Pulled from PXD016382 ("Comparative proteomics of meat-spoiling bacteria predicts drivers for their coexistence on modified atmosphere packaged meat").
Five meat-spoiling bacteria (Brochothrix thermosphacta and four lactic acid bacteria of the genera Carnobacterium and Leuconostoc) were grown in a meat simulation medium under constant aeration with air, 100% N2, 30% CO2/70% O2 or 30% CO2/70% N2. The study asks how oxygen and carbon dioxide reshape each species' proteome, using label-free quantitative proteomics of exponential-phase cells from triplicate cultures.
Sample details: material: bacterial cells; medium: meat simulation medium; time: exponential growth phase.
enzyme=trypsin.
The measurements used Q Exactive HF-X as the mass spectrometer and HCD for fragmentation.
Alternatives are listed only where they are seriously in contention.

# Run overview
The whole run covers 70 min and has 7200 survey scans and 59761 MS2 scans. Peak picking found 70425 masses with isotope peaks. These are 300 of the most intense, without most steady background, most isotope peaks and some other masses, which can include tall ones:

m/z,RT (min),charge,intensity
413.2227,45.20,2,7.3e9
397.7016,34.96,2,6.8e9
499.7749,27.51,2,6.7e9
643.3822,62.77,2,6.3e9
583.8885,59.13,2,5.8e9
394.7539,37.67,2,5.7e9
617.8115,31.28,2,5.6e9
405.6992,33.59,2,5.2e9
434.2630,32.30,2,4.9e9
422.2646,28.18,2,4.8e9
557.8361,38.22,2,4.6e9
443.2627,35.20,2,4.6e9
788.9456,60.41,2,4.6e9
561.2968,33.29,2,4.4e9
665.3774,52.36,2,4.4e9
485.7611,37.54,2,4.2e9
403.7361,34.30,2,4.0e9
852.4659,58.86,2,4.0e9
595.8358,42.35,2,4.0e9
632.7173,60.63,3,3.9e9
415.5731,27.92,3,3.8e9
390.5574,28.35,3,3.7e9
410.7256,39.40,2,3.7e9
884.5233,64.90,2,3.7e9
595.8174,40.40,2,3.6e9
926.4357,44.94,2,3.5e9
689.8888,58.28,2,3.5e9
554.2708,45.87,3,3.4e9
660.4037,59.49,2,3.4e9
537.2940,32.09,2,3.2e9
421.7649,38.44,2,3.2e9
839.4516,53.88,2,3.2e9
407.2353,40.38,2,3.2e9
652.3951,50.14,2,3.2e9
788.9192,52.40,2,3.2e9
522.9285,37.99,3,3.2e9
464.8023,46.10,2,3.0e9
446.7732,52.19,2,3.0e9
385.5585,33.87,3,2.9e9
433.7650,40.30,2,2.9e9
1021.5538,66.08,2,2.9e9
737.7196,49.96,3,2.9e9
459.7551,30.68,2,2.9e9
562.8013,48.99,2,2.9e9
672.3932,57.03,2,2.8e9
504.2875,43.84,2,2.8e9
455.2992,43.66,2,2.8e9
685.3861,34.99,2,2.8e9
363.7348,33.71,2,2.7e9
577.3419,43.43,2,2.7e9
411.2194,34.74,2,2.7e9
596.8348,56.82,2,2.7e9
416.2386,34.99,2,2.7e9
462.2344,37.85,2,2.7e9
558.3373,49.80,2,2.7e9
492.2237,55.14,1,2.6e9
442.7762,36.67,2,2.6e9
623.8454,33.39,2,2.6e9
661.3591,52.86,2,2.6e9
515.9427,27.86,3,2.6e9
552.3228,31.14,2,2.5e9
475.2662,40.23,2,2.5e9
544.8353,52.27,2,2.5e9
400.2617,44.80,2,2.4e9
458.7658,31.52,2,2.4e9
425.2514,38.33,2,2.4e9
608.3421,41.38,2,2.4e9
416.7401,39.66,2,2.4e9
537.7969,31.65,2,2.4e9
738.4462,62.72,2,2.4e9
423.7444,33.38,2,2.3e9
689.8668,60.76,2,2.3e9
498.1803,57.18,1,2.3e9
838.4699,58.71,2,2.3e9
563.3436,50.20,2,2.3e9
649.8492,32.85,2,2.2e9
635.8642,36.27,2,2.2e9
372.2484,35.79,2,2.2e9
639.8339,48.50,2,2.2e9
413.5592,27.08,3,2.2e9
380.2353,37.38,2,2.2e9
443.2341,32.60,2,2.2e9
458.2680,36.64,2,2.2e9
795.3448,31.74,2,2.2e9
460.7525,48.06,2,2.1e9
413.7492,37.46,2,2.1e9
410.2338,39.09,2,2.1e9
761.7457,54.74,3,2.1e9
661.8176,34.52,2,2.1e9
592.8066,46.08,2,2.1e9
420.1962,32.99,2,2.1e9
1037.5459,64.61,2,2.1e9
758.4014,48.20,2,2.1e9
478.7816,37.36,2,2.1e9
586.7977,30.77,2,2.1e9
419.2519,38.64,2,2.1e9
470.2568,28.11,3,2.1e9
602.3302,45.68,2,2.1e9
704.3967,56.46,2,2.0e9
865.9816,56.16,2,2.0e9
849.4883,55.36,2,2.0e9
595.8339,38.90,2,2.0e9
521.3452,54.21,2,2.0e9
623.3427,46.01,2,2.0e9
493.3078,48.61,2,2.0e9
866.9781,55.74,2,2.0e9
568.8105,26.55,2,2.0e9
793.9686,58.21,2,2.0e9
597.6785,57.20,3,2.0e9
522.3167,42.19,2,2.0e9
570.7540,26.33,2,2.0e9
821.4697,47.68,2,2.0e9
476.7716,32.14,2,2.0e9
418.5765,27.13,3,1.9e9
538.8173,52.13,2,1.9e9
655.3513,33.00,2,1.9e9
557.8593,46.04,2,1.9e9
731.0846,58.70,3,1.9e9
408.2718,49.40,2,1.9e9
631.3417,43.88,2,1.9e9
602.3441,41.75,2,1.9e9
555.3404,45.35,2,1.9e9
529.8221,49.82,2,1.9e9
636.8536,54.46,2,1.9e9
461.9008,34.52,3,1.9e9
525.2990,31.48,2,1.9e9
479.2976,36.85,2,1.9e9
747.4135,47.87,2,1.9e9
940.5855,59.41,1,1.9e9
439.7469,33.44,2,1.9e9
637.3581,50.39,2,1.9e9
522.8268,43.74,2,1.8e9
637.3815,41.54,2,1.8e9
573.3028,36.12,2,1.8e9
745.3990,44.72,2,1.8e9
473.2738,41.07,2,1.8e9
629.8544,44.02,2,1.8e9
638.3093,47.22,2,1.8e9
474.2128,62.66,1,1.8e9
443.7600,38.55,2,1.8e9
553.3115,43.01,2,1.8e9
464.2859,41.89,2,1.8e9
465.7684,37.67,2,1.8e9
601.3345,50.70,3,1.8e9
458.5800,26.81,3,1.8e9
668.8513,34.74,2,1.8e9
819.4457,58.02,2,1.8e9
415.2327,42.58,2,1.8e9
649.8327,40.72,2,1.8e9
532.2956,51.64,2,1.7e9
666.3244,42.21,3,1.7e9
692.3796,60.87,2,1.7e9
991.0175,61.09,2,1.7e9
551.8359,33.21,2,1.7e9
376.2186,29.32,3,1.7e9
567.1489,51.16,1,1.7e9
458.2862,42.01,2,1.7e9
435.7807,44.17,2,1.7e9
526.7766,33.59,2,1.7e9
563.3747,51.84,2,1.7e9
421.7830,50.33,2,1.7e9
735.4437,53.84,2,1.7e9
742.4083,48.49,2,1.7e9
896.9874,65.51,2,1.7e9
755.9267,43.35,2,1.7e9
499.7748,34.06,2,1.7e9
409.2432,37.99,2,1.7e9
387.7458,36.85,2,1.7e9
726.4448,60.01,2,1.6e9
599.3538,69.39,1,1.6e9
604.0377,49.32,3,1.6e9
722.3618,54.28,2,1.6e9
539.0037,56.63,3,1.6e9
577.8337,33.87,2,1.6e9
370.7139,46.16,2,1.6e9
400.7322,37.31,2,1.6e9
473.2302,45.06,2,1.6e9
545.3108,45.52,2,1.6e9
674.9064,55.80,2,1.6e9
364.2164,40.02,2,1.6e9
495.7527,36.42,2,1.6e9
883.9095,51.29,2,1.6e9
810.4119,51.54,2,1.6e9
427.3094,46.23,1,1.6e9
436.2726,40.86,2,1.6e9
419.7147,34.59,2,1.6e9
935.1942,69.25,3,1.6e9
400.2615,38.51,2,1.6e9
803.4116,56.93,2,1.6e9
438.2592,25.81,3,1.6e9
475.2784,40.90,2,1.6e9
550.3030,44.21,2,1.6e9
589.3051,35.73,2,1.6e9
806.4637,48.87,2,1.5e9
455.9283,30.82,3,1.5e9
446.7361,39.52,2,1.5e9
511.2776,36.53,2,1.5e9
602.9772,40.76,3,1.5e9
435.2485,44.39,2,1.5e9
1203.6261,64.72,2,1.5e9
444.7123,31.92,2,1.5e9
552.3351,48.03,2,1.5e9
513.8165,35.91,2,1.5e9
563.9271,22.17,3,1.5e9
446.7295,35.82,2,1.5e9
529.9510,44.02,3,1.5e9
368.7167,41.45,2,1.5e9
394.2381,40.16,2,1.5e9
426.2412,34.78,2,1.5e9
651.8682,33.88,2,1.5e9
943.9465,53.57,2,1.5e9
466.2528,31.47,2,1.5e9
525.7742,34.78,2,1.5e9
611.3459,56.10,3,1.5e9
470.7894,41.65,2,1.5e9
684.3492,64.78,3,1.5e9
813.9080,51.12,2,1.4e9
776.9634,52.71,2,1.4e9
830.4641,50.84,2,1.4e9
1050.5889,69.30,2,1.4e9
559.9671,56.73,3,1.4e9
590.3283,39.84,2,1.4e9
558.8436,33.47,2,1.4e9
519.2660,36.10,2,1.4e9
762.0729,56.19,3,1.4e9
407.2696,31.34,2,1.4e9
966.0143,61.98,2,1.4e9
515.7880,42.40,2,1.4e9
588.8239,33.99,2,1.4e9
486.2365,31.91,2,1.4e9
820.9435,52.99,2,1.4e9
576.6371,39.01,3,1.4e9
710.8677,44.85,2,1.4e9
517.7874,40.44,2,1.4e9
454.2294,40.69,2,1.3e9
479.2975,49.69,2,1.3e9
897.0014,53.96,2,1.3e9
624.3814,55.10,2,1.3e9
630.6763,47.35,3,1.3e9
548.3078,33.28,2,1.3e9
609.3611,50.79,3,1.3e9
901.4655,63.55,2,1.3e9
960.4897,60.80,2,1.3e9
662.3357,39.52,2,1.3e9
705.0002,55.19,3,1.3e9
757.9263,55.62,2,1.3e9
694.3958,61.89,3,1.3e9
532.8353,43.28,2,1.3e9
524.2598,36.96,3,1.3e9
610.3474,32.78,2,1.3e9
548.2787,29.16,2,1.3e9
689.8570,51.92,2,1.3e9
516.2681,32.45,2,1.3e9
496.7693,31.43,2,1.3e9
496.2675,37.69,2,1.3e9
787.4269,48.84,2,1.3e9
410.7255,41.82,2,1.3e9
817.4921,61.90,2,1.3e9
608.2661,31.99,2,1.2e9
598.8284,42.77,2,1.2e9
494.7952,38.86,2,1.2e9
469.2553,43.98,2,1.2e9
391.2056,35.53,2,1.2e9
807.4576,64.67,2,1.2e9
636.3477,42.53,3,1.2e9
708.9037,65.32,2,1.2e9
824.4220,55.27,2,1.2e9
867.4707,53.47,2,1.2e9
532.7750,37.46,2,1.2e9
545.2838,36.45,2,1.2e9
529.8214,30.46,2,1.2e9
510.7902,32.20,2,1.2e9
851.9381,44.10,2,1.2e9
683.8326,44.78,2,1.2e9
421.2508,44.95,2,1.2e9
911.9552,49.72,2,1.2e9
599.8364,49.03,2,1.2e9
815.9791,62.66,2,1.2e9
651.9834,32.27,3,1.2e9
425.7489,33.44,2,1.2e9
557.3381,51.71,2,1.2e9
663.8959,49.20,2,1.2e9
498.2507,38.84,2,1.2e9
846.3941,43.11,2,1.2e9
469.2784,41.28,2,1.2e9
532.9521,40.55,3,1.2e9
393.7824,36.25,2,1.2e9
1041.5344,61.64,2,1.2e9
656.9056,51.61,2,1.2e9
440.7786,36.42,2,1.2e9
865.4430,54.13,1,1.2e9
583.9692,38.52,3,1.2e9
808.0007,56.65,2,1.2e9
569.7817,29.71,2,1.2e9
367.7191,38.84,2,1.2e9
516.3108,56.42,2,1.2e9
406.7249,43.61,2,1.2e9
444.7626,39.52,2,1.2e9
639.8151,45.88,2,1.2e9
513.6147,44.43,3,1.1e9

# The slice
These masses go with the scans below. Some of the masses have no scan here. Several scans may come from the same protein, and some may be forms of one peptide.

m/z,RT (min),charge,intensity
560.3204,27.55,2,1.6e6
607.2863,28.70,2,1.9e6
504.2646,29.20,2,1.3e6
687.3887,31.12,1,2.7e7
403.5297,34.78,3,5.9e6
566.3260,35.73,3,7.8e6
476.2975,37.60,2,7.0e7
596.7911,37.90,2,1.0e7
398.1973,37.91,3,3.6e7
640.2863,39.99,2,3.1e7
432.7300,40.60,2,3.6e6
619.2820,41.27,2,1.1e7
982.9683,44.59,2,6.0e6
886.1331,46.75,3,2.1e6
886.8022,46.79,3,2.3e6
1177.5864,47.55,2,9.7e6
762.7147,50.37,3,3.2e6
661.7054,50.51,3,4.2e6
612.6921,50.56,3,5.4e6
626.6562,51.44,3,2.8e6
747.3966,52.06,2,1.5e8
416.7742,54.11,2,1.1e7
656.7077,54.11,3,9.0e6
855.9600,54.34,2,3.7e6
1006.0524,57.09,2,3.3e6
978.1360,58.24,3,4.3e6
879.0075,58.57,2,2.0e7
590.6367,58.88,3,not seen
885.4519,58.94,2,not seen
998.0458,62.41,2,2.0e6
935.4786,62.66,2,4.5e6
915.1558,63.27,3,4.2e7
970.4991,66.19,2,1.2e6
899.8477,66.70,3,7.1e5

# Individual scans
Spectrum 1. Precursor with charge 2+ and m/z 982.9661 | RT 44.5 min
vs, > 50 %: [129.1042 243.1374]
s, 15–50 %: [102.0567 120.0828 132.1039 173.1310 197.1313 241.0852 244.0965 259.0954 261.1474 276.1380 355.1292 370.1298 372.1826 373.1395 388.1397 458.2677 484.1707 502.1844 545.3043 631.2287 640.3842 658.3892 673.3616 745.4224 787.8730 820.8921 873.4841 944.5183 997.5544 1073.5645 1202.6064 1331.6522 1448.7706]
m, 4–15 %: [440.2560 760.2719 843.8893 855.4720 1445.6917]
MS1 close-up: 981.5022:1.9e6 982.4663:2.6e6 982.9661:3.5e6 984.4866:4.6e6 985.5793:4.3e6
Rank 1: SLKESLSGAAEEENEEEL as its M+1 isotope
Assignment confidence: 0.99
Annotation: y1 132.1039, y2 261.1474, b4 458.2677, b5 545.3043, b6 658.3892, b7 745.4224, b9 873.4841, b10 944.5183, b11 1073.5645, b12 1202.6064, b13 1331.6522, b14 1445.6917, b15²⁺ 787.8730, y2-H2O 243.1374, y3-H2O 372.1826, b4-H2O 440.2560, b9-H2O 855.4720, b16-NH3²⁺ 843.8893, a2 173.1310, int(EE-H2O) 241.0852, int(EN) 244.0965, int(EE) 259.0954, int(EEN-H2O) 355.1292, int(EEE-H2O) 370.1298, int(EEN) 373.1395, int(EEE) 388.1397, int(EEEN) 502.1844, imm(E) 102.0567

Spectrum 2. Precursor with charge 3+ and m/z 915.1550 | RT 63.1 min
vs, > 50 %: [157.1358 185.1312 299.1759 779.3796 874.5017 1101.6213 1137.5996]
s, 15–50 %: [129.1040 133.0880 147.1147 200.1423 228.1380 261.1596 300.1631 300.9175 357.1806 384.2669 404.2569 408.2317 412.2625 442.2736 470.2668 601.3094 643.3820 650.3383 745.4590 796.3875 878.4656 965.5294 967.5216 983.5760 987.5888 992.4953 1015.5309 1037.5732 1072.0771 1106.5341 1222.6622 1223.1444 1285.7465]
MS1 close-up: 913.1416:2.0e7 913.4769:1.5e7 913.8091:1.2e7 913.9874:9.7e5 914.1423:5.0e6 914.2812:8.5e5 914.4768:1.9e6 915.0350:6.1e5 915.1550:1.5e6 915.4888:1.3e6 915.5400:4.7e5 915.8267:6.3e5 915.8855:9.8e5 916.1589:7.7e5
Rank 1: ADLGLMLLRPELSDLNNVENQFNK
Assignment confidence: 0.98
Annotation: y1 147.1147, y2 261.1596, y3 408.2317, y5 650.3383, y6 779.3796, y8 992.4953, y9 1106.5341, y17²⁺ 1015.5309, y18²⁺ 1072.0771, y19²⁺ 1137.5996, y21²⁺ 1222.6622, b3 300.1631, b4 357.1806, b5 470.2668, b6 601.3094, b9 983.5760, y1-H2O 129.1040, a5 442.2736

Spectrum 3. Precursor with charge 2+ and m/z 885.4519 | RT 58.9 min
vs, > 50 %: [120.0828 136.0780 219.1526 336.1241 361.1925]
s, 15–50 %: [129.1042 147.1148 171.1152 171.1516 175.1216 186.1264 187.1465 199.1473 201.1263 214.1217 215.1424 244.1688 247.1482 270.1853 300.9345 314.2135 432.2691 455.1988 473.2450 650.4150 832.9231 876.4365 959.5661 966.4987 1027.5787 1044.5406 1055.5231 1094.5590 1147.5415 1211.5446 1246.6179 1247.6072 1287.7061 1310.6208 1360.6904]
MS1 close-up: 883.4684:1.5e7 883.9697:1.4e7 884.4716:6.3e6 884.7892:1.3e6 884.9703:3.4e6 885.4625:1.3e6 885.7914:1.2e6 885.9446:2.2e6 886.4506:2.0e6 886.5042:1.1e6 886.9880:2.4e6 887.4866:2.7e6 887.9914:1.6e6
Rank 1: YGDFPYFMVGVHLPK
Assignment confidence: 0.90
Annotation: y1 147.1148, y2 244.1688, y6 650.4150, y9 1027.5787, y11 1287.7061, b3 336.1241, y1-H2O 129.1042, parent-H2O²⁺ 876.4365, imm(F) 120.0828, imm(Y) 136.0780

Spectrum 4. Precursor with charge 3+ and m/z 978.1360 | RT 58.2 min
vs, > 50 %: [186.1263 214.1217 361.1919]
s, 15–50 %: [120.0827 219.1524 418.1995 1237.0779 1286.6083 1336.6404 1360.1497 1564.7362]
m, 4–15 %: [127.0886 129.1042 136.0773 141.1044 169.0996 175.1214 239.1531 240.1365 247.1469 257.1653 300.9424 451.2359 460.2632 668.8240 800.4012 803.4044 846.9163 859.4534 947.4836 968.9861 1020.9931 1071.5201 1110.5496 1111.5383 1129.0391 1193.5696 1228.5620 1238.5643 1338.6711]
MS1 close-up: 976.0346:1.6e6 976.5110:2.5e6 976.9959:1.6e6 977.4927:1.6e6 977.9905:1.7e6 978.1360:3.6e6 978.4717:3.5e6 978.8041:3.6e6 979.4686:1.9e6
Rank 1: NVFVSEDTGYQKPMPEYFSYVFER
Assignment confidence: 0.99
Annotation: y1 175.1214, y3 451.2359, y6 800.4012, y7 947.4836, y8 1110.5496, y10 1336.6404, y10²⁺ 668.8240, y12 1564.7362, y13²⁺ 846.9163, y16²⁺ 1020.9931, y17²⁺ 1071.5201, y18²⁺ 1129.0391, y20²⁺ 1237.0779, y21²⁺ 1286.6083, y22²⁺ 1360.1497, b2 214.1217, b3 361.1919, b4 460.2632, y20-NH3²⁺ 1228.5620, a2 186.1263, int(VF-CO) 219.1524, int(VF) 247.1469, int(QK) 257.1653, imm(F) 120.0827, imm(Y) 136.0773

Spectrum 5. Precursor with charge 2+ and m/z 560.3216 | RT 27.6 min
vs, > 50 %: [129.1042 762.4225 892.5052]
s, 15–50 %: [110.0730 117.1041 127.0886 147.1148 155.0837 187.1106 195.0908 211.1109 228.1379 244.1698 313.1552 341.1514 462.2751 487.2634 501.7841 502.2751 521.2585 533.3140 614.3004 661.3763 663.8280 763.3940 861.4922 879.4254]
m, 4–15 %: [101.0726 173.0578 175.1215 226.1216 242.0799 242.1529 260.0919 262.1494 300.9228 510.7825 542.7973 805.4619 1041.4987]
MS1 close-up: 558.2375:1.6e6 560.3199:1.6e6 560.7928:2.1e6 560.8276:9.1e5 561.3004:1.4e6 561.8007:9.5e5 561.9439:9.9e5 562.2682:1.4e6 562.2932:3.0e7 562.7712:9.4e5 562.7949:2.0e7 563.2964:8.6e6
Rank 1: VQSMQSALKK
Assignment confidence: 0.90
Annotation: y1 147.1148, y7 805.4619, y8 892.5052, y9²⁺ 510.7825, b2 228.1379, b9²⁺ 487.2634, y1-H2O 129.1042, y9-H2O²⁺ 501.7841, y9-NH3²⁺ 502.2751, b2-NH3 211.1109, imm(Q) 101.0726

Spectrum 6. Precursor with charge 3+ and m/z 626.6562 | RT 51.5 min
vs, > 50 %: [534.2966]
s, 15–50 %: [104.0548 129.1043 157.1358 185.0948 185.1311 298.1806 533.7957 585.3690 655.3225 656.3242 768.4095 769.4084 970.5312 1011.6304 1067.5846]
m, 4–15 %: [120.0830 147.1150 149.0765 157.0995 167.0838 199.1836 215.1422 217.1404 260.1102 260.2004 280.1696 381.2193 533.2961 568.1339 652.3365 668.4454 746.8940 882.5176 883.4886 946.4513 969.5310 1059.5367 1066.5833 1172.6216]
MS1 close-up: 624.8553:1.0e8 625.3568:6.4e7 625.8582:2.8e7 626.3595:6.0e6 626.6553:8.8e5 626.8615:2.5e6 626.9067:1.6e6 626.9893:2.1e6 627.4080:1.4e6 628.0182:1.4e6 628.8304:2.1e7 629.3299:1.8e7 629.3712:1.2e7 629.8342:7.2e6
Rank 1: MQTTIMIIDDHQLYR
Assignment confidence: 0.90
Annotation: y7 946.4513, y8 1059.5367, y9 1172.6216, y10²⁺ 652.3365, b2 260.1102, imm(M) 104.0548

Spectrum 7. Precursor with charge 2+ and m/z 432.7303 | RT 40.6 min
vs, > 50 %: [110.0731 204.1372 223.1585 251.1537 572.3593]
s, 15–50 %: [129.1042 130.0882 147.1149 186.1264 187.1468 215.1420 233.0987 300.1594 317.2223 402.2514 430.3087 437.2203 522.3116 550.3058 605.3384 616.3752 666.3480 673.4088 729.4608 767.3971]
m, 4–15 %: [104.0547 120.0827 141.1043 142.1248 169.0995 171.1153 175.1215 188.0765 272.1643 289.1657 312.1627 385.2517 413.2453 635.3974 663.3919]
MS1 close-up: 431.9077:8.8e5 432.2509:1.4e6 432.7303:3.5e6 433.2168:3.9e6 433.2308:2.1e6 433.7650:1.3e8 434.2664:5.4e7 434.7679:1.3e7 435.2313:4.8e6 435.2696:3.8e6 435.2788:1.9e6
Rank 1: PTGMFGVR
Assignment confidence: 0.55
Next best: other [0.45]
Annotation: y1 175.1215, y6 666.3480, y7 767.3971, a2 171.1153, imm(M) 104.0547, imm(F) 120.0827

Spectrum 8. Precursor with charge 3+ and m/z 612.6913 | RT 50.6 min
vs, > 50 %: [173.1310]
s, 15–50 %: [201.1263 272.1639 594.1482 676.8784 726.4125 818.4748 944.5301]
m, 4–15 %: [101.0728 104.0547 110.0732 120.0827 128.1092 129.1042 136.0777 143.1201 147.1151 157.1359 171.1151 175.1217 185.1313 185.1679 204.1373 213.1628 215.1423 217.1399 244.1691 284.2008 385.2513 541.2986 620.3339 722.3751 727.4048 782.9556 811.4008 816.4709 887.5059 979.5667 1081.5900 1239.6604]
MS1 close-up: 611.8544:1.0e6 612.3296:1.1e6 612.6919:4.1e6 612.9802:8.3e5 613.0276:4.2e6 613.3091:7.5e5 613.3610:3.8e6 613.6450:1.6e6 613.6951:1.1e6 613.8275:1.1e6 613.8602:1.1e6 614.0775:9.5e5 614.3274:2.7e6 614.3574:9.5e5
Rank 1: TVAIVIGTHGASAEQLLR
Assignment confidence: 0.99
Annotation: y1 175.1217, y7 816.4709, y8 887.5059, y9 944.5301, y10 1081.5900, y10²⁺ 541.2986, y12 1239.6604, y12²⁺ 620.3339, y13²⁺ 676.8784, y14²⁺ 726.4125, y15²⁺ 782.9556, y16²⁺ 818.4748, b2 201.1263, b3 272.1639, b4 385.2513, a2 173.1310, a3 244.1691, int(VA-CO) 143.1201, int(AI-CO) 157.1359, int(VA) 171.1151, int(AI) 185.1313, int(IV-CO) 185.1679, int(IV) 213.1628, int(VAI) 284.2008, imm(Q) 101.0728, imm(H) 110.0732

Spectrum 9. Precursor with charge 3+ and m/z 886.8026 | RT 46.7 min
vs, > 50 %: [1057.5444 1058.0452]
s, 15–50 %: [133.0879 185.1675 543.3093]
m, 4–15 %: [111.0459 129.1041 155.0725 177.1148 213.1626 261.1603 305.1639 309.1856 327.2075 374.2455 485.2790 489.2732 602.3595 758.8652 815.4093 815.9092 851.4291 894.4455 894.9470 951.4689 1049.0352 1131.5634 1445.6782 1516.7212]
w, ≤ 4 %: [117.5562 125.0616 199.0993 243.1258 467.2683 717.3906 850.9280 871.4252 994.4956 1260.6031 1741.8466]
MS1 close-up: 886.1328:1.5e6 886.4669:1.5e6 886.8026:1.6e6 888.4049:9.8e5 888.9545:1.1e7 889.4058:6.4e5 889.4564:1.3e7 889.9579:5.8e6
Rank 1: LNWAIIGTGTIANEM(ox)ATSFMKKDK as its M+2 isotope
Assignment confidence: 0.35
Next best: LNWAIIGTGTIANEMATSFM(ox)KKDK as its M+2 isotope [0.25]; other [0.40]
Localization is not certain.
Annotation (first sequence): y12 1445.6782, y13 1516.7212, y13²⁺ 758.8652, y14²⁺ 815.4093, y16²⁺ 894.4455, y1-H2O 129.1041, y14²⁺ 13C 815.9092, y16²⁺ 13C 894.9470

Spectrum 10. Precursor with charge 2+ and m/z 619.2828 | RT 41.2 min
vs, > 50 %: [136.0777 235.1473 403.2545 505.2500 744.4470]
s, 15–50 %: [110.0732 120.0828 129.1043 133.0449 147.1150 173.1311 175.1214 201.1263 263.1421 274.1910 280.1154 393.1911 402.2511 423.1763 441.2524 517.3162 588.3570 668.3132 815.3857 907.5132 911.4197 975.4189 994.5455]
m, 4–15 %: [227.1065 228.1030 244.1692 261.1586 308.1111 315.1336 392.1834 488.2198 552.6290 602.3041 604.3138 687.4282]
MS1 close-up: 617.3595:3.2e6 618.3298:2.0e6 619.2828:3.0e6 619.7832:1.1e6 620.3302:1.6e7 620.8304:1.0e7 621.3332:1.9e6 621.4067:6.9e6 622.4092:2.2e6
Rank 1: YVC(cam)FYPM(ox)NK
Assignment confidence: 0.99
Annotation: y1 147.1150, y2 261.1586, y4 505.2500, y5 668.3132, y6 815.3857, y7 975.4189, b2 263.1421, b3 423.1763, y1-H2O 129.1043, y4-CH4SO 441.2524, y4-NH3 488.2198, y5-CH4SO 604.3138, y7-CH4SO 911.4197, a2 235.1473, int(C(cam)F-CO) 280.1154, int(C(cam)F) 308.1111, imm(F) 120.0828, imm(C(cam)) 133.0449, imm(Y) 136.0777

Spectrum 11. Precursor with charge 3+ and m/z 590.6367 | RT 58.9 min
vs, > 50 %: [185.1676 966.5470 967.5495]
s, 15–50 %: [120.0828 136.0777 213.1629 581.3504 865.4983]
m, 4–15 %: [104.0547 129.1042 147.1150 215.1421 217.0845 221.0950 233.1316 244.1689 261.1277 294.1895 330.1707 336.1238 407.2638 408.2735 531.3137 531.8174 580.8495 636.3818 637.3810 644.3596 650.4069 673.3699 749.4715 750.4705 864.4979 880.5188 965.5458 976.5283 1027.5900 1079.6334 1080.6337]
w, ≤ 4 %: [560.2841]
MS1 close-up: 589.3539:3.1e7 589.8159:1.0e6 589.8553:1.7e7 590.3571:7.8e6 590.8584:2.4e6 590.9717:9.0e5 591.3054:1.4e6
The same neutral mass as scan 3, in a different charge state and at about the same time. Recurring here: scan 3's b3, y1, y2, y6 and y9.
Rank 1: YGDFPYFMVGVHLPK
Assignment confidence: 0.99
Annotation: y1 147.1150, y2 244.1689, y6 650.4069, y7 749.4715, y8 880.5188, y9 1027.5900, y11²⁺ 644.3596, b2 221.0950, b3 336.1238, y1-H2O 129.1042, imm(M) 104.0547, imm(F) 120.0828, imm(Y) 136.0777

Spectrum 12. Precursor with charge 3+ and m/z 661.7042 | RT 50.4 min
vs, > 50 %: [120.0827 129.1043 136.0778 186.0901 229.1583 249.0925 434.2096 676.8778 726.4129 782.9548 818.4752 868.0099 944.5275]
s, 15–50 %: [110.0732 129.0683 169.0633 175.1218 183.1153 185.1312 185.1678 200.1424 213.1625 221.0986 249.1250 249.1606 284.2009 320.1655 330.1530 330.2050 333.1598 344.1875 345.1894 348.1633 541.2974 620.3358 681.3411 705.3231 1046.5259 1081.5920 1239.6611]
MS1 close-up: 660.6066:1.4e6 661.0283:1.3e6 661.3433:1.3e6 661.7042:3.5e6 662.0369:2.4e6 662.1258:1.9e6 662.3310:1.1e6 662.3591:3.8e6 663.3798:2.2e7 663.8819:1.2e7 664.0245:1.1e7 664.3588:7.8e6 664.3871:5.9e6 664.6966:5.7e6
Compared with scan 8, the neutral mass is about 147.04 Da heavier. The peaks in common include that scan's y10, y10²⁺, y12, y12²⁺, y13²⁺, y14²⁺, y15²⁺ and y16²⁺. Moved by the same mass: that scan's b2 to 348.1633 (b3 here).
Rank 1: M(ox)TVAIVIGTHGASAEQLLR
Assignment confidence: 0.99
Annotation: y1 175.1218, y9 944.5275, y10 1081.5920, y10²⁺ 541.2974, y12 1239.6611, y12²⁺ 620.3358, y13²⁺ 676.8778, y14²⁺ 726.4129, y15²⁺ 782.9548, y16²⁺ 818.4752, y17²⁺ 868.0099, b2 249.0925, b3 348.1633, b3-H2O 330.1530, a2 221.0986, a3 320.1655, int(GA) 129.0683, int(AI) 185.1312, int(IV-CO) 185.1678, int(IV) 213.1625, int(VAI) 284.2009, imm(H) 110.0732

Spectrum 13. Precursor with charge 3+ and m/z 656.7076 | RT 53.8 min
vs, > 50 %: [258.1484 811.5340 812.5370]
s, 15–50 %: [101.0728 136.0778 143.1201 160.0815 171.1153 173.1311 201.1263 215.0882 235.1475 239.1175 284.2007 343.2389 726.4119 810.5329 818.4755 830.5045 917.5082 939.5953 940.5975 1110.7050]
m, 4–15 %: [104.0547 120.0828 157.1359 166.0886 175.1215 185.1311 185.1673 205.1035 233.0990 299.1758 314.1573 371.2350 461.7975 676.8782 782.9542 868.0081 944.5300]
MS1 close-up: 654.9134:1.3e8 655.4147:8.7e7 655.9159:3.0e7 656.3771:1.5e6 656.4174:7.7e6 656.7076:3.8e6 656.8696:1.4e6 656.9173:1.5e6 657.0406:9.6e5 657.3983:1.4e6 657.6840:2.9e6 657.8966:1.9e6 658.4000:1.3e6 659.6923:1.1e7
Rank 1: MTVAIVIGTHGASAEQLLR as its M+1 isotope
Assignment confidence: 0.90
Annotation: y1 175.1215, y9 944.5300, y13²⁺ 676.8782, y14²⁺ 726.4119, y15²⁺ 782.9542, y16²⁺ 818.4755, y17²⁺ 868.0081, b2 233.0990, b2-H2O 215.0882, b3-H2O 314.1573, a2 205.1035, imm(Q) 101.0728, imm(M) 104.0547

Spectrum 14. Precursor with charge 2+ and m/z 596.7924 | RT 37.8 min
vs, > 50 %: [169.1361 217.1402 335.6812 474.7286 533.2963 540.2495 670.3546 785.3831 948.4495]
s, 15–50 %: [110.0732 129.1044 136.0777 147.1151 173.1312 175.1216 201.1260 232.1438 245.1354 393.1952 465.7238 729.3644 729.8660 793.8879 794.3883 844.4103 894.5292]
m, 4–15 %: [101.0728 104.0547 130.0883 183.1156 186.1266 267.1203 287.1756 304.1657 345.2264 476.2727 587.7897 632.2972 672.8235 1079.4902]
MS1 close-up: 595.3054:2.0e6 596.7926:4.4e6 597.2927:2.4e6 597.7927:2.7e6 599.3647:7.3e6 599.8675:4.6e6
Rank 1: LMYDHGMIGR
Assignment confidence: 0.99
Annotation: y1 175.1216, y2 232.1438, y3 345.2264, y4 476.2727, y5 533.2963, y6 670.3546, y6²⁺ 335.6812, y7 785.3831, y7²⁺ 393.1952, y8 948.4495, y8²⁺ 474.7286, y9 1079.4902, y9²⁺ 540.2495, b2 245.1354, y8-H2O²⁺ 465.7238, a2 217.1402, parent-H2O²⁺ 587.7897, imm(M) 104.0547, imm(H) 110.0732, imm(Y) 136.0777

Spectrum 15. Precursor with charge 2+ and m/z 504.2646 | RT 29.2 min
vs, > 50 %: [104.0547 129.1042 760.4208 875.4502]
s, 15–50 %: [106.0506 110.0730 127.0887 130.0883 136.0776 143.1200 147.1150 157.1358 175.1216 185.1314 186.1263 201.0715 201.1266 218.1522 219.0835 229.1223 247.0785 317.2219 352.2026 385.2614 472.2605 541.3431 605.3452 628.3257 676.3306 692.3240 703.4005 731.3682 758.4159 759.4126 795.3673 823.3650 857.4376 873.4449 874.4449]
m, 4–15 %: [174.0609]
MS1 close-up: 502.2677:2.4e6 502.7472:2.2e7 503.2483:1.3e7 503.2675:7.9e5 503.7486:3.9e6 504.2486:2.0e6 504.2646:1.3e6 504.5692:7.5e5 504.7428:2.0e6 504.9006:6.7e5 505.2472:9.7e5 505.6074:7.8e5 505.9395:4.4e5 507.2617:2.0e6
Rank 1: no peptide assigned

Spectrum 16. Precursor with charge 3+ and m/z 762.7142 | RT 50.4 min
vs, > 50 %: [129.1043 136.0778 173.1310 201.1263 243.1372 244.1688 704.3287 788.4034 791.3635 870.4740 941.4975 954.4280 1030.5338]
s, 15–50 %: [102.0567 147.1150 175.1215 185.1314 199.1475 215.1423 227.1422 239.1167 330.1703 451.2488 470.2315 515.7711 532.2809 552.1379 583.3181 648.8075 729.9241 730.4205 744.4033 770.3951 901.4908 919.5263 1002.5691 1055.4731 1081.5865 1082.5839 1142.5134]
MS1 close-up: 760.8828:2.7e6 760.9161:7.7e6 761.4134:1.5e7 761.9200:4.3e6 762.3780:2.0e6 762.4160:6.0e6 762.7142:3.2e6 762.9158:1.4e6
Rank 1: THSYISVIELSTYSGDSSNPK as its M+1 isotope
Assignment confidence: 0.99
Annotation: y1 147.1150, y2 244.1688, y5 532.2809, y7 704.3287, y8 791.3635, y9 954.4280, y10 1055.4731, y11 1142.5134, b2 239.1167, b7 788.4034, b8 901.4908, b8²⁺ 451.2488, b9 1030.5338, b9²⁺ 515.7711, y1-H2O 129.1043, y2-NH3 227.1422, b7-H2O 770.3951, int(IS-CO) 173.1310, int(IS) 201.1263, int(IE-CO) 215.1423, int(IE) 243.1372, int(ELS) 330.1703, imm(E) 102.0567, imm(Y) 136.0778

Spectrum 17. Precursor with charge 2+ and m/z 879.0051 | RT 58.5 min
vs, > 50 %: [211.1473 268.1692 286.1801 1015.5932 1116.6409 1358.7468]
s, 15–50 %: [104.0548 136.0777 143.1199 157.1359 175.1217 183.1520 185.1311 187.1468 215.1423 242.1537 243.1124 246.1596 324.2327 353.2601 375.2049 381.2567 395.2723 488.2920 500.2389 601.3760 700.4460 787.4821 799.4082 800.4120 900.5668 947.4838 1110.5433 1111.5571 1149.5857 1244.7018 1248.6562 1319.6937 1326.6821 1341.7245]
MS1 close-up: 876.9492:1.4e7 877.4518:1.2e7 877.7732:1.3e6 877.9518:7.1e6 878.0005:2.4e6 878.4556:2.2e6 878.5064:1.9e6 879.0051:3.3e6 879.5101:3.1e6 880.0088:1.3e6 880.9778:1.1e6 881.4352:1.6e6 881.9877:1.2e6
Rank 1: ALTINQTDLSVIIEAR
Assignment confidence: 0.99
Annotation: y1 175.1217, y2 246.1596, y3 375.2049, y4 488.2920, y5 601.3760, y6 700.4460, y7 787.4821, y8 900.5668, y9 1015.5932, y10 1116.6409, y11 1244.7018, y12 1358.7468, b2 185.1311, b3 286.1801, y12-NH3 1341.7245, b3-H2O 268.1692, b4-H2O 381.2567, a2 157.1359, int(LT-CO) 187.1468, int(LT) 215.1423, int(NQ) 243.1124

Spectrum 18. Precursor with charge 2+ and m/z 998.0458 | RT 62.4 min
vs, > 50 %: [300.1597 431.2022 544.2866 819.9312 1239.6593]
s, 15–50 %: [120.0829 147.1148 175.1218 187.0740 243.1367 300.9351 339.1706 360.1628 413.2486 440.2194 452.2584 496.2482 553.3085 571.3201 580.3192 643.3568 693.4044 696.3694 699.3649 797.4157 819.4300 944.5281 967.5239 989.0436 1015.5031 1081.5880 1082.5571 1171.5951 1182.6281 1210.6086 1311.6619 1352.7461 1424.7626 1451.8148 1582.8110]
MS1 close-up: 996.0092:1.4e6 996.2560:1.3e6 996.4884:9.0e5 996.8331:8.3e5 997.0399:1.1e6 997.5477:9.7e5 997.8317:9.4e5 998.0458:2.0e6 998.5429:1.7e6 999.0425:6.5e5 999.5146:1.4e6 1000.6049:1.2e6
Compared with scan 12, the neutral mass is about 11.99 Da heavier. Shared peaks include scan 12's y1, y9, y10 and y12.
Rank 1: (fo)-MTVAIVIGTHGASAEQLLR
Assignment confidence: 0.70
Next best: MT(fo)VAIVIGTHGASAEQLLR [0.20]; other [0.10]
Localization is not certain.
Annotation (first sequence): y1 175.1218, y9 944.5281, y10 1081.5880, y11 1182.6281, y12 1239.6593, y13 1352.7461, y14 1451.8148, b3 360.1628, b4 431.2022, b5 544.2866, b6 643.3568, parent-H2O²⁺ 989.0436

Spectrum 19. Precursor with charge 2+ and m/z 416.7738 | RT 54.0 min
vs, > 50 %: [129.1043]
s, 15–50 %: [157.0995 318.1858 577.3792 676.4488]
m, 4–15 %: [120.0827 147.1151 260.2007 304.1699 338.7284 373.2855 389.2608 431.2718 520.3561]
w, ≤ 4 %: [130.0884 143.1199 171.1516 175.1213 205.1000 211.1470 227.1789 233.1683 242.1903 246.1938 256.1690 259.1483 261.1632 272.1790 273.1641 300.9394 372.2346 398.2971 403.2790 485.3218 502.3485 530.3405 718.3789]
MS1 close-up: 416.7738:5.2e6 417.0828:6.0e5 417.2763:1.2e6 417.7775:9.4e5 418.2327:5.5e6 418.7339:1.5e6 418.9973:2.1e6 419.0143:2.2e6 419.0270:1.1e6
Rank 1: GVVGFLLK
Assignment confidence: 0.99
Annotation: y1 147.1151, y2 260.2007, y3 373.2855, y4 520.3561, y5 577.3792, y6 676.4488, y6²⁺ 338.7284, b2 157.0995, b3 256.1690, y1-NH3 130.0884, y2-H2O 242.1903, y4-H2O 502.3485, a2 129.1043, int(GF) 205.1000, int(LL) 227.1789, int(FL-CO) 233.1683, int(FL) 261.1632, int(VGF) 304.1699, int(GFL) 318.1858, int(GFLL) 431.2718, imm(F) 120.0827

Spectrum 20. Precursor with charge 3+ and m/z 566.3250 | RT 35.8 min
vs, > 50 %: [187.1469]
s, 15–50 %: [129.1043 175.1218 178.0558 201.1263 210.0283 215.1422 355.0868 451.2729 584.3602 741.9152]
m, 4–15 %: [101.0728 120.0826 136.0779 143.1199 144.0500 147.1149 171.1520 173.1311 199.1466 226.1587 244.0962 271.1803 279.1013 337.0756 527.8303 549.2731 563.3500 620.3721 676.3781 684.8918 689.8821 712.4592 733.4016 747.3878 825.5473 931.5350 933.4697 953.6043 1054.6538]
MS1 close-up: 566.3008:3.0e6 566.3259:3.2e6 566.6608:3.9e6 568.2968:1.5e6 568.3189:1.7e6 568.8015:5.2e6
Rank 1: TLNENATQIKPIQAR
Assignment confidence: 0.99
Annotation: y1 175.1218, y5 584.3602, y6 712.4592, y7 825.5473, y8 953.6043, y9 1054.6538, y9²⁺ 527.8303, y10²⁺ 563.3500, y11²⁺ 620.3721, y12²⁺ 684.8918, y13²⁺ 741.9152, b2 215.1422, y12-NH3²⁺ 676.3781, y13-NH3²⁺ 733.4016, a2 187.1469, int(KP) 226.1587, int(NE) 244.0962, imm(Q) 101.0728

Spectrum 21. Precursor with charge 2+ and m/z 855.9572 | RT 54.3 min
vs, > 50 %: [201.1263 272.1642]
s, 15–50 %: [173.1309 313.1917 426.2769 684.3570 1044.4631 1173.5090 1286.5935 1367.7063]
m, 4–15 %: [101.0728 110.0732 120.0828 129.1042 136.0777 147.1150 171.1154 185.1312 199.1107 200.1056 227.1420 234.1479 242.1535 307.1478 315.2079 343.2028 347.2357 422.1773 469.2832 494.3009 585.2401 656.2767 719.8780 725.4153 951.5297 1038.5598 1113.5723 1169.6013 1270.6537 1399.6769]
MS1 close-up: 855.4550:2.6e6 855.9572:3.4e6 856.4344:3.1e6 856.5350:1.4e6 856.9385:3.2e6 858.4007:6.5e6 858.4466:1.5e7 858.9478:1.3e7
Rank 1: SLAAPTMSNTELFLSK as its M+1 isotope
Assignment confidence: 0.99
Annotation: y1 147.1150, y2 234.1479, y3 347.2357, y4 494.3009, y8 951.5297, y9 1038.5598, y10 1169.6013, y11 1270.6537, y12 1367.7063, y12²⁺ 684.3570, y13²⁺ 719.8780, b2 201.1263, b3 272.1642, b4 343.2028, y1-H2O 129.1042, a2 173.1309, a4 315.2079, int(PT-CO) 171.1154, int(LA) 185.1312, int(PT) 199.1107, imm(F) 120.0828

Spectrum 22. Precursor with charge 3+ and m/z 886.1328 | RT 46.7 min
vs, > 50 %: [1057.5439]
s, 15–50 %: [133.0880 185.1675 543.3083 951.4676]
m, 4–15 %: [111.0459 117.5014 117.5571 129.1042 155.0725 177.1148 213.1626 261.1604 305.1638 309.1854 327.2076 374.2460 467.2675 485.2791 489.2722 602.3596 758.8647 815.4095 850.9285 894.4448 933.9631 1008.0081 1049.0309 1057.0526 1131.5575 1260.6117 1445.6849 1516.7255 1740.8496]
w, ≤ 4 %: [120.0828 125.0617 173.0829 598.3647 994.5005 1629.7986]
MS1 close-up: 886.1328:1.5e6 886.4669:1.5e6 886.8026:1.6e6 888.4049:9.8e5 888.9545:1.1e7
Rank 1: LNWAIIGTGTIANEM(ox)ATSFMKKDK
Assignment confidence: 0.35
Next best: LNWAIIGTGTIANEMATSFM(ox)KKDK [0.25]; other [0.40]
Localization is not certain.
Annotation (first sequence): y12 1445.6849, y13 1516.7255, y13²⁺ 758.8647, y14 1629.7986, y14²⁺ 815.4095, y16²⁺ 894.4448, y1-H2O 129.1042, imm(F) 120.0828

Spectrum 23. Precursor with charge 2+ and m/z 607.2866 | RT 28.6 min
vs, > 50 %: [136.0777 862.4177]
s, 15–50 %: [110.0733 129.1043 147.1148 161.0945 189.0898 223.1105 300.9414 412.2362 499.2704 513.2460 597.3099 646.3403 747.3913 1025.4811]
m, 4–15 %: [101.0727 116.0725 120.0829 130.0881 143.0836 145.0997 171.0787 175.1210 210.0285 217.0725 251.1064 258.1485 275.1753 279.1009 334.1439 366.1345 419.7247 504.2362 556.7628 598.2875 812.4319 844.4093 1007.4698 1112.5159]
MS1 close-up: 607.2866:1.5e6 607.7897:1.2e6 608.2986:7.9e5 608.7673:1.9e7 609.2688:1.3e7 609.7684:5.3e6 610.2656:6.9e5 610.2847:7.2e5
Rank 1: TSYDTFSHQK
Assignment confidence: 0.99
Annotation: y1 147.1148, y2 275.1753, y3 412.2362, y4 499.2704, y5 646.3403, y6 747.3913, y7 862.4177, y8 1025.4811, y8²⁺ 513.2460, y9 1112.5159, y9²⁺ 556.7628, b2 189.0898, y1-H2O 129.1043, y1-NH3 130.0881, y2-NH3 258.1485, y7-H2O 844.4093, y8-H2O 1007.4698, y8-H2O²⁺ 504.2362, b2-H2O 171.0787, b3-H2O 334.1439, a2 161.0945, parent-H2O²⁺ 598.2875, int(SY-CO) 223.1105, int(SY) 251.1064, int(YD) 279.1009, int(SYD) 366.1345, imm(Q) 101.0727, imm(H) 110.0733, imm(F) 120.0829, imm(Y) 136.0777

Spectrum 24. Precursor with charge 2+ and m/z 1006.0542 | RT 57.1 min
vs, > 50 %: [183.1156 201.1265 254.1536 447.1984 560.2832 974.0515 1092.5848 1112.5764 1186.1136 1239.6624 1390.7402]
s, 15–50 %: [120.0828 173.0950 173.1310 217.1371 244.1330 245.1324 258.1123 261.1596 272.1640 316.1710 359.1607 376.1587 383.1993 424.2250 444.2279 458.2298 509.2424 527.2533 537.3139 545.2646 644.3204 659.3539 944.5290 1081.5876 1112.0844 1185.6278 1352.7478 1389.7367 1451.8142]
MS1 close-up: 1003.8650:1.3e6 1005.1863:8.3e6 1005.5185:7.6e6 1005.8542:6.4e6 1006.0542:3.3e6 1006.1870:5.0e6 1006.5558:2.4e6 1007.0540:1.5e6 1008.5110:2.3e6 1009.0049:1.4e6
Rank 1: (fo)-M(ox)TVAIVIGTHGASAEQLLR
Assignment confidence: 0.30
Next best: M(ox)T(fo)VAIVIGTHGASAEQLLR [0.05]; other [0.65]
Localization is not certain.
Annotation (first sequence): y9 944.5290, y10 1081.5876, y12 1239.6624, y13 1352.7478, y14 1451.8142, b3 376.1587, b4 447.1984, b5 560.2832, b6 659.3539, b4-CH4SO 383.1993, parent-CH4SO²⁺ 974.0515, int(TVA-H2O) 254.1536, int(TVA) 272.1640, int(ASAE) 359.1607

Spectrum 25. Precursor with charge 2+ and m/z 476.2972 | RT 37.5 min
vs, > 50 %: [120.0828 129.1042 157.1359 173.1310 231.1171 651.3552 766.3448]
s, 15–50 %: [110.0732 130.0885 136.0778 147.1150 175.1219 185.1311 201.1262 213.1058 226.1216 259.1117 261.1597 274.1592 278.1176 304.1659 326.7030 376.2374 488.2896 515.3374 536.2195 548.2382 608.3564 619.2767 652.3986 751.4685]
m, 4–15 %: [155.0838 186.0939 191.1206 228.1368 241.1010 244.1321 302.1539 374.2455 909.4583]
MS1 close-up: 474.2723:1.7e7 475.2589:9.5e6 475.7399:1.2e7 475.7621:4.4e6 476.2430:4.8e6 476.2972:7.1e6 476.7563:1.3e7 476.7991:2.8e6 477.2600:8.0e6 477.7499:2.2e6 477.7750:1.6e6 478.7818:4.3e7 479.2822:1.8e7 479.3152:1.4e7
Rank 1: SIVHNILR
Assignment confidence: 0.99
Annotation: y1 175.1219, y4 515.3374, y5 652.3986, y5²⁺ 326.7030, y6 751.4685, y6²⁺ 376.2374, b2 201.1262, a2 173.1310, imm(H) 110.0732

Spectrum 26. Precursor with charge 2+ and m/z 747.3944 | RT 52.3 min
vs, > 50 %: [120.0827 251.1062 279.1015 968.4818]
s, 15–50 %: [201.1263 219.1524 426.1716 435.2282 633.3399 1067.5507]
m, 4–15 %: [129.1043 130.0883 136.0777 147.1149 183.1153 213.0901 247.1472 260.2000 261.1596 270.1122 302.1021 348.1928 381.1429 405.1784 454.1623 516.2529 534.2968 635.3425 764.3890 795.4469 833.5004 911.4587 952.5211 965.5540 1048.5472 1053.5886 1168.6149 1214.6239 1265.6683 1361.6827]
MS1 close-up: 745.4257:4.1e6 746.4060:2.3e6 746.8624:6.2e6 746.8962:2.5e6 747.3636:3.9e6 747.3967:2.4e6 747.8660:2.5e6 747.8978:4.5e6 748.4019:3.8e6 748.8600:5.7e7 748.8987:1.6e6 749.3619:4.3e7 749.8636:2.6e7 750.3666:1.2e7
Rank 1: EVPDGYAQNFLIK
Assignment confidence: 0.99
Annotation: y1 147.1149, y2 260.2000, y7 833.5004, y9 1053.5886, y10 1168.6149, y11 1265.6683, y11²⁺ 633.3399, y1-H2O 129.1043, y1-NH3 130.0883, a2 201.1263, int(PDG) 270.1122, imm(F) 120.0827, imm(Y) 136.0777
Likely also present: DYFVGFETVSSNK (2+), giving y2 261.1596, b2 279.1015, y3 348.1928, b3 426.1716, y4 435.2282, y5 534.2968, y6 635.3425, y7 764.3890, y8 911.4587, y9 968.4818, y10 1067.5507, y11 1214.6239

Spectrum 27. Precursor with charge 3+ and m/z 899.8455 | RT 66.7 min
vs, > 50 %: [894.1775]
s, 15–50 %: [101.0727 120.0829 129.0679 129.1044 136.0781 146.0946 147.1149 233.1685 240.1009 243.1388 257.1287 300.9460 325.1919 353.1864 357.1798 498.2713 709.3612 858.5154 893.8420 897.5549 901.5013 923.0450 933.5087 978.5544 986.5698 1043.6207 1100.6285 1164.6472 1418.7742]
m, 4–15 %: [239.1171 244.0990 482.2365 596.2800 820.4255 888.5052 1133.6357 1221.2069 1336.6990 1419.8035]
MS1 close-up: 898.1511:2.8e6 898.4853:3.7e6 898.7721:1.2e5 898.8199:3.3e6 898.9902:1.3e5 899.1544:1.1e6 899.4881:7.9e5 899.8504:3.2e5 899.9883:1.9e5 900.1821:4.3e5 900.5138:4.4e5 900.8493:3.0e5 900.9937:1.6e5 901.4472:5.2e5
Rank 1: QQLENLQQALLTYEKPLLNALEK
Assignment confidence: 0.90
Annotation: y1 147.1149, y8 897.5549, y15²⁺ 858.5154, y17²⁺ 986.5698, y21²⁺ 1221.2069, b2 257.1287, y1-H2O 129.1044, b2-H2O 239.1171, b2-NH3 240.1009, b3-NH3 353.1864, b4-NH3 482.2365, b5-NH3 596.2800, b6-NH3 709.3612, a1 101.0727, parent-H2O³⁺ 893.8420, parent-NH3³⁺ 894.1775, int(LE) 243.1388, int(EN) 244.0990, int(LEN) 357.1798, imm(Y) 136.0781

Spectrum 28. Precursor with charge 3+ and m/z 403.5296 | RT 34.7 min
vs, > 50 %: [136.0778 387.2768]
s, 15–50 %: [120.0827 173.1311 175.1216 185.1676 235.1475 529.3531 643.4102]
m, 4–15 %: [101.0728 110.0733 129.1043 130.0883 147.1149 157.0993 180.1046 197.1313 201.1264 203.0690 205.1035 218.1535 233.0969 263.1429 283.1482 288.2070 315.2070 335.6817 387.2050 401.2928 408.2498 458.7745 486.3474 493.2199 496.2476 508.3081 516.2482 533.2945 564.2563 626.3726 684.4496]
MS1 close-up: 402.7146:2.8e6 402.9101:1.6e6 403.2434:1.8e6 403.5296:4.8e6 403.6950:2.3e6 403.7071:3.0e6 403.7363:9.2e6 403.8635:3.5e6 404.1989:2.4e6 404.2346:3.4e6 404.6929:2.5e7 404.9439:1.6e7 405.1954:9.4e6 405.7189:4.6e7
Relative to scan 14, the neutral mass is about 16.00 Da heavier. Recurring here: scan 14's y1, y5 and y6²⁺.
Rank 1: LM(ox)YDHGMIGR
Assignment confidence: 0.80
Next best: LMYDHGM(ox)IGR [0.10]
Localization is not certain.
Annotation (first sequence): y1 175.1216, y5 533.2945, y6²⁺ 335.6817, imm(H) 110.0733, imm(Y) 136.0778

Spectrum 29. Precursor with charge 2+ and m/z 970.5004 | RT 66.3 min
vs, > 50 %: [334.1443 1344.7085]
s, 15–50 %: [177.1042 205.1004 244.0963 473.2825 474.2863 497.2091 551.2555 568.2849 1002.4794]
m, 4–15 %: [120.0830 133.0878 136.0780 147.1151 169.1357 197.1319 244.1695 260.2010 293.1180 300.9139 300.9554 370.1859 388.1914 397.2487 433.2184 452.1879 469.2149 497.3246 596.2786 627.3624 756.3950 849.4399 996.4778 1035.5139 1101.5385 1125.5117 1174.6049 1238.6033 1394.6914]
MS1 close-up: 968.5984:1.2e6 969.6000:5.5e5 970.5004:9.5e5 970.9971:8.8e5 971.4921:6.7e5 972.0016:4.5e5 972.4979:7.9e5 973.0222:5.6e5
Rank 1: GFEYVPVISMVEMDVPK
Assignment confidence: 0.90
Annotation: y1 147.1151, y2 244.1695, y12 1344.7085, b2 205.1004, b3 334.1443, b4 497.2091, b5 596.2786, a2 177.1042, a4 469.2149, a5 568.2849, int(VP-CO) 169.1357, int(VP) 197.1319, int(EY) 293.1180, int(PVIS) 397.2487, int(PVISMV) 627.3624, imm(F) 120.0830, imm(Y) 136.0780

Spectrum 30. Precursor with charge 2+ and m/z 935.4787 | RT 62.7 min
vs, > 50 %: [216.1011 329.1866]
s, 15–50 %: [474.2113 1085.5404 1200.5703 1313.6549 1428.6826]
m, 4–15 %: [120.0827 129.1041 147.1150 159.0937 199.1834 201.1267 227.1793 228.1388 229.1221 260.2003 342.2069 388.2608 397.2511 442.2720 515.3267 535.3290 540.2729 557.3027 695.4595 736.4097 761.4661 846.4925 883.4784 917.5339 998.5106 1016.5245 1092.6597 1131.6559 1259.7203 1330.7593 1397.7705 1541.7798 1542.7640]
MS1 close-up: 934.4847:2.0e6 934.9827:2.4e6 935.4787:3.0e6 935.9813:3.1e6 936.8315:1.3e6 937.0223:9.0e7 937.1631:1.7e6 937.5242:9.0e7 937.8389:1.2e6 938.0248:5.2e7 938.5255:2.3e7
Rank 1: TNLLDLDSDFSNFQLK
Assignment confidence: 0.99
Annotation: y1 147.1150, y2 260.2003, y3 388.2608, y4 535.3290, y6 736.4097, y7 883.4784, y8 998.5106, y9 1085.5404, y10 1200.5703, y11 1313.6549, y12 1428.6826, y13 1541.7798, b2 216.1011, b3 329.1866, b4 442.2720, b5 557.3027, y1-H2O 129.1041, b5-NH3 540.2729, int(LL-CO) 199.1834, int(LD-CO) 201.1267, int(LL) 227.1793, int(NL) 228.1388, int(LD) 229.1221, int(LLD) 342.2069, imm(F) 120.0827

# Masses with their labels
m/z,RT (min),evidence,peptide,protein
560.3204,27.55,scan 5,VQSMQSALKK,yajC
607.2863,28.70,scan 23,TSYDTFSHQK,Aldehyde dehydrogenase (A0A2X0QFS3)
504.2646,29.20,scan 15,unassigned,-
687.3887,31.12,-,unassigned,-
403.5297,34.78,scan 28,LM(ox)YDHGMIGR (site uncertain),hemQ
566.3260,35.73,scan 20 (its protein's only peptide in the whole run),TLNENATQIKPIQAR,Chitinase (A0A1D2LA21) (rests on one peptide)
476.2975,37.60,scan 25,SIVHNILR,ftsA
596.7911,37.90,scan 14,LMYDHGMIGR,hemQ
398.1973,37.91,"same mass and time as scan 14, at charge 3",LMYDHGMIGR,hemQ
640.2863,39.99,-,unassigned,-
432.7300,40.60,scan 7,PTGMFGVR (uncertain),"ftsA, if the peptide is right"
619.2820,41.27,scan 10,YVC(cam)FYPM(ox)NK,hemQ
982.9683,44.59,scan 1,SLKESLSGAAEEENEEEL as its M+1 isotope,levD
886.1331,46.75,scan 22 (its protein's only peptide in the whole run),LNWAIIGTGTIANEM(ox)ATSFMKKDK (only a guess),"Gfo/Idh/MocA family oxidoreductase (A0AB35FZX5), if the peptide is right (rests on one peptide)"
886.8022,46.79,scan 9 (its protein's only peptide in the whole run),LNWAIIGTGTIANEM(ox)ATSFMKKDK as its M+2 isotope (only a guess),"Gfo/Idh/MocA family oxidoreductase (A0AB35FZX5), if the peptide is right (rests on one peptide)"
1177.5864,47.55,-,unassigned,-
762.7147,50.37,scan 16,THSYISVIELSTYSGDSSNPK as its M+1 isotope,hemQ
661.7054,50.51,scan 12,M(ox)TVAIVIGTHGASAEQLLR,levD
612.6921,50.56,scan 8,TVAIVIGTHGASAEQLLR,levD
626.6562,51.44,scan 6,MQTTIMIIDDHQLYR,DNA-binding response regulator (A0A1D2LSY2)
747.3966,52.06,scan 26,EVPDGYAQNFLIK,rplI
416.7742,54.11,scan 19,GVVGFLLK,DNA-binding response regulator (A0A1D2LSY2)
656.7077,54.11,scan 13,MTVAIVIGTHGASAEQLLR as its M+1 isotope,levD
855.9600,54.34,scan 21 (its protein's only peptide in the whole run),SLAAPTMSNTELFLSK as its M+1 isotope,Mannosyl-glycoprotein endo-beta-N-acetylglucosamidase-like domain-containing protein (A0A291C1A9) (rests on one peptide)
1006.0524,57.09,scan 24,(fo)-M(ox)TVAIVIGTHGASAEQLLR (only a guess),"levD, if the peptide is right"
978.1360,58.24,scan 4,NVFVSEDTGYQKPMPEYFSYVFER,pynN
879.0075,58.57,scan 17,ALTINQTDLSVIIEAR,ftsA
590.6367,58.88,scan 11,YGDFPYFMVGVHLPK,hemQ
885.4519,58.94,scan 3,YGDFPYFMVGVHLPK,hemQ
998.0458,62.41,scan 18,(fo)-MTVAIVIGTHGASAEQLLR (site uncertain),levD
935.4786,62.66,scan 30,TNLLDLDSDFSNFQLK,Phage tail protein (A0A1D2L715)
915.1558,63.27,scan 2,ADLGLMLLRPELSDLNNVENQFNK,hemQ
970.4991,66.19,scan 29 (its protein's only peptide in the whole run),GFEYVPVISMVEMDVPK,aroH (rests on one peptide)
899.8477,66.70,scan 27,QQLENLQQALLTYEKPLLNALEK,Aldehyde dehydrogenase (A0A2X0QFS3)

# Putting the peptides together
- Scans 1, 8, 12, 13 and 18: 3 peptides of Fructose-specific PTS enzymes: IIA component (levD, A0A2X0QKG5). These scans cover residues 1-19 and 127-144 of its 144 residues. Scan 24 may belong here too.
- Scans 2, 3, 10, 11, 14, 16 and 28: 5 peptides of Coproheme decarboxylase (hemQ, A0A1D2LJE6). These scans cover residues 68-91, 101-121, 139-147, 166-175 and 224-238 of its 247 residues.
- Scans 6 and 19: 2 peptides of DNA-binding response regulator (CNY62_07035, A0A1D2LSY2). These scans cover residues 1-15 and 98-105 of its 226 residues.
- Scans 17 and 25: 2 peptides of Cell division protein FtsA (ftsA, A0A1D2LTL3). These scans cover residues 164-171 and 283-298 of its 419 residues. Scan 7 may belong here too.
- Scans 23 and 27: 2 peptides of Aldehyde dehydrogenase (BTBSAS_60093, A0A2X0QFS3). These scans cover residues 30-52 and 421-430 of its 460 residues.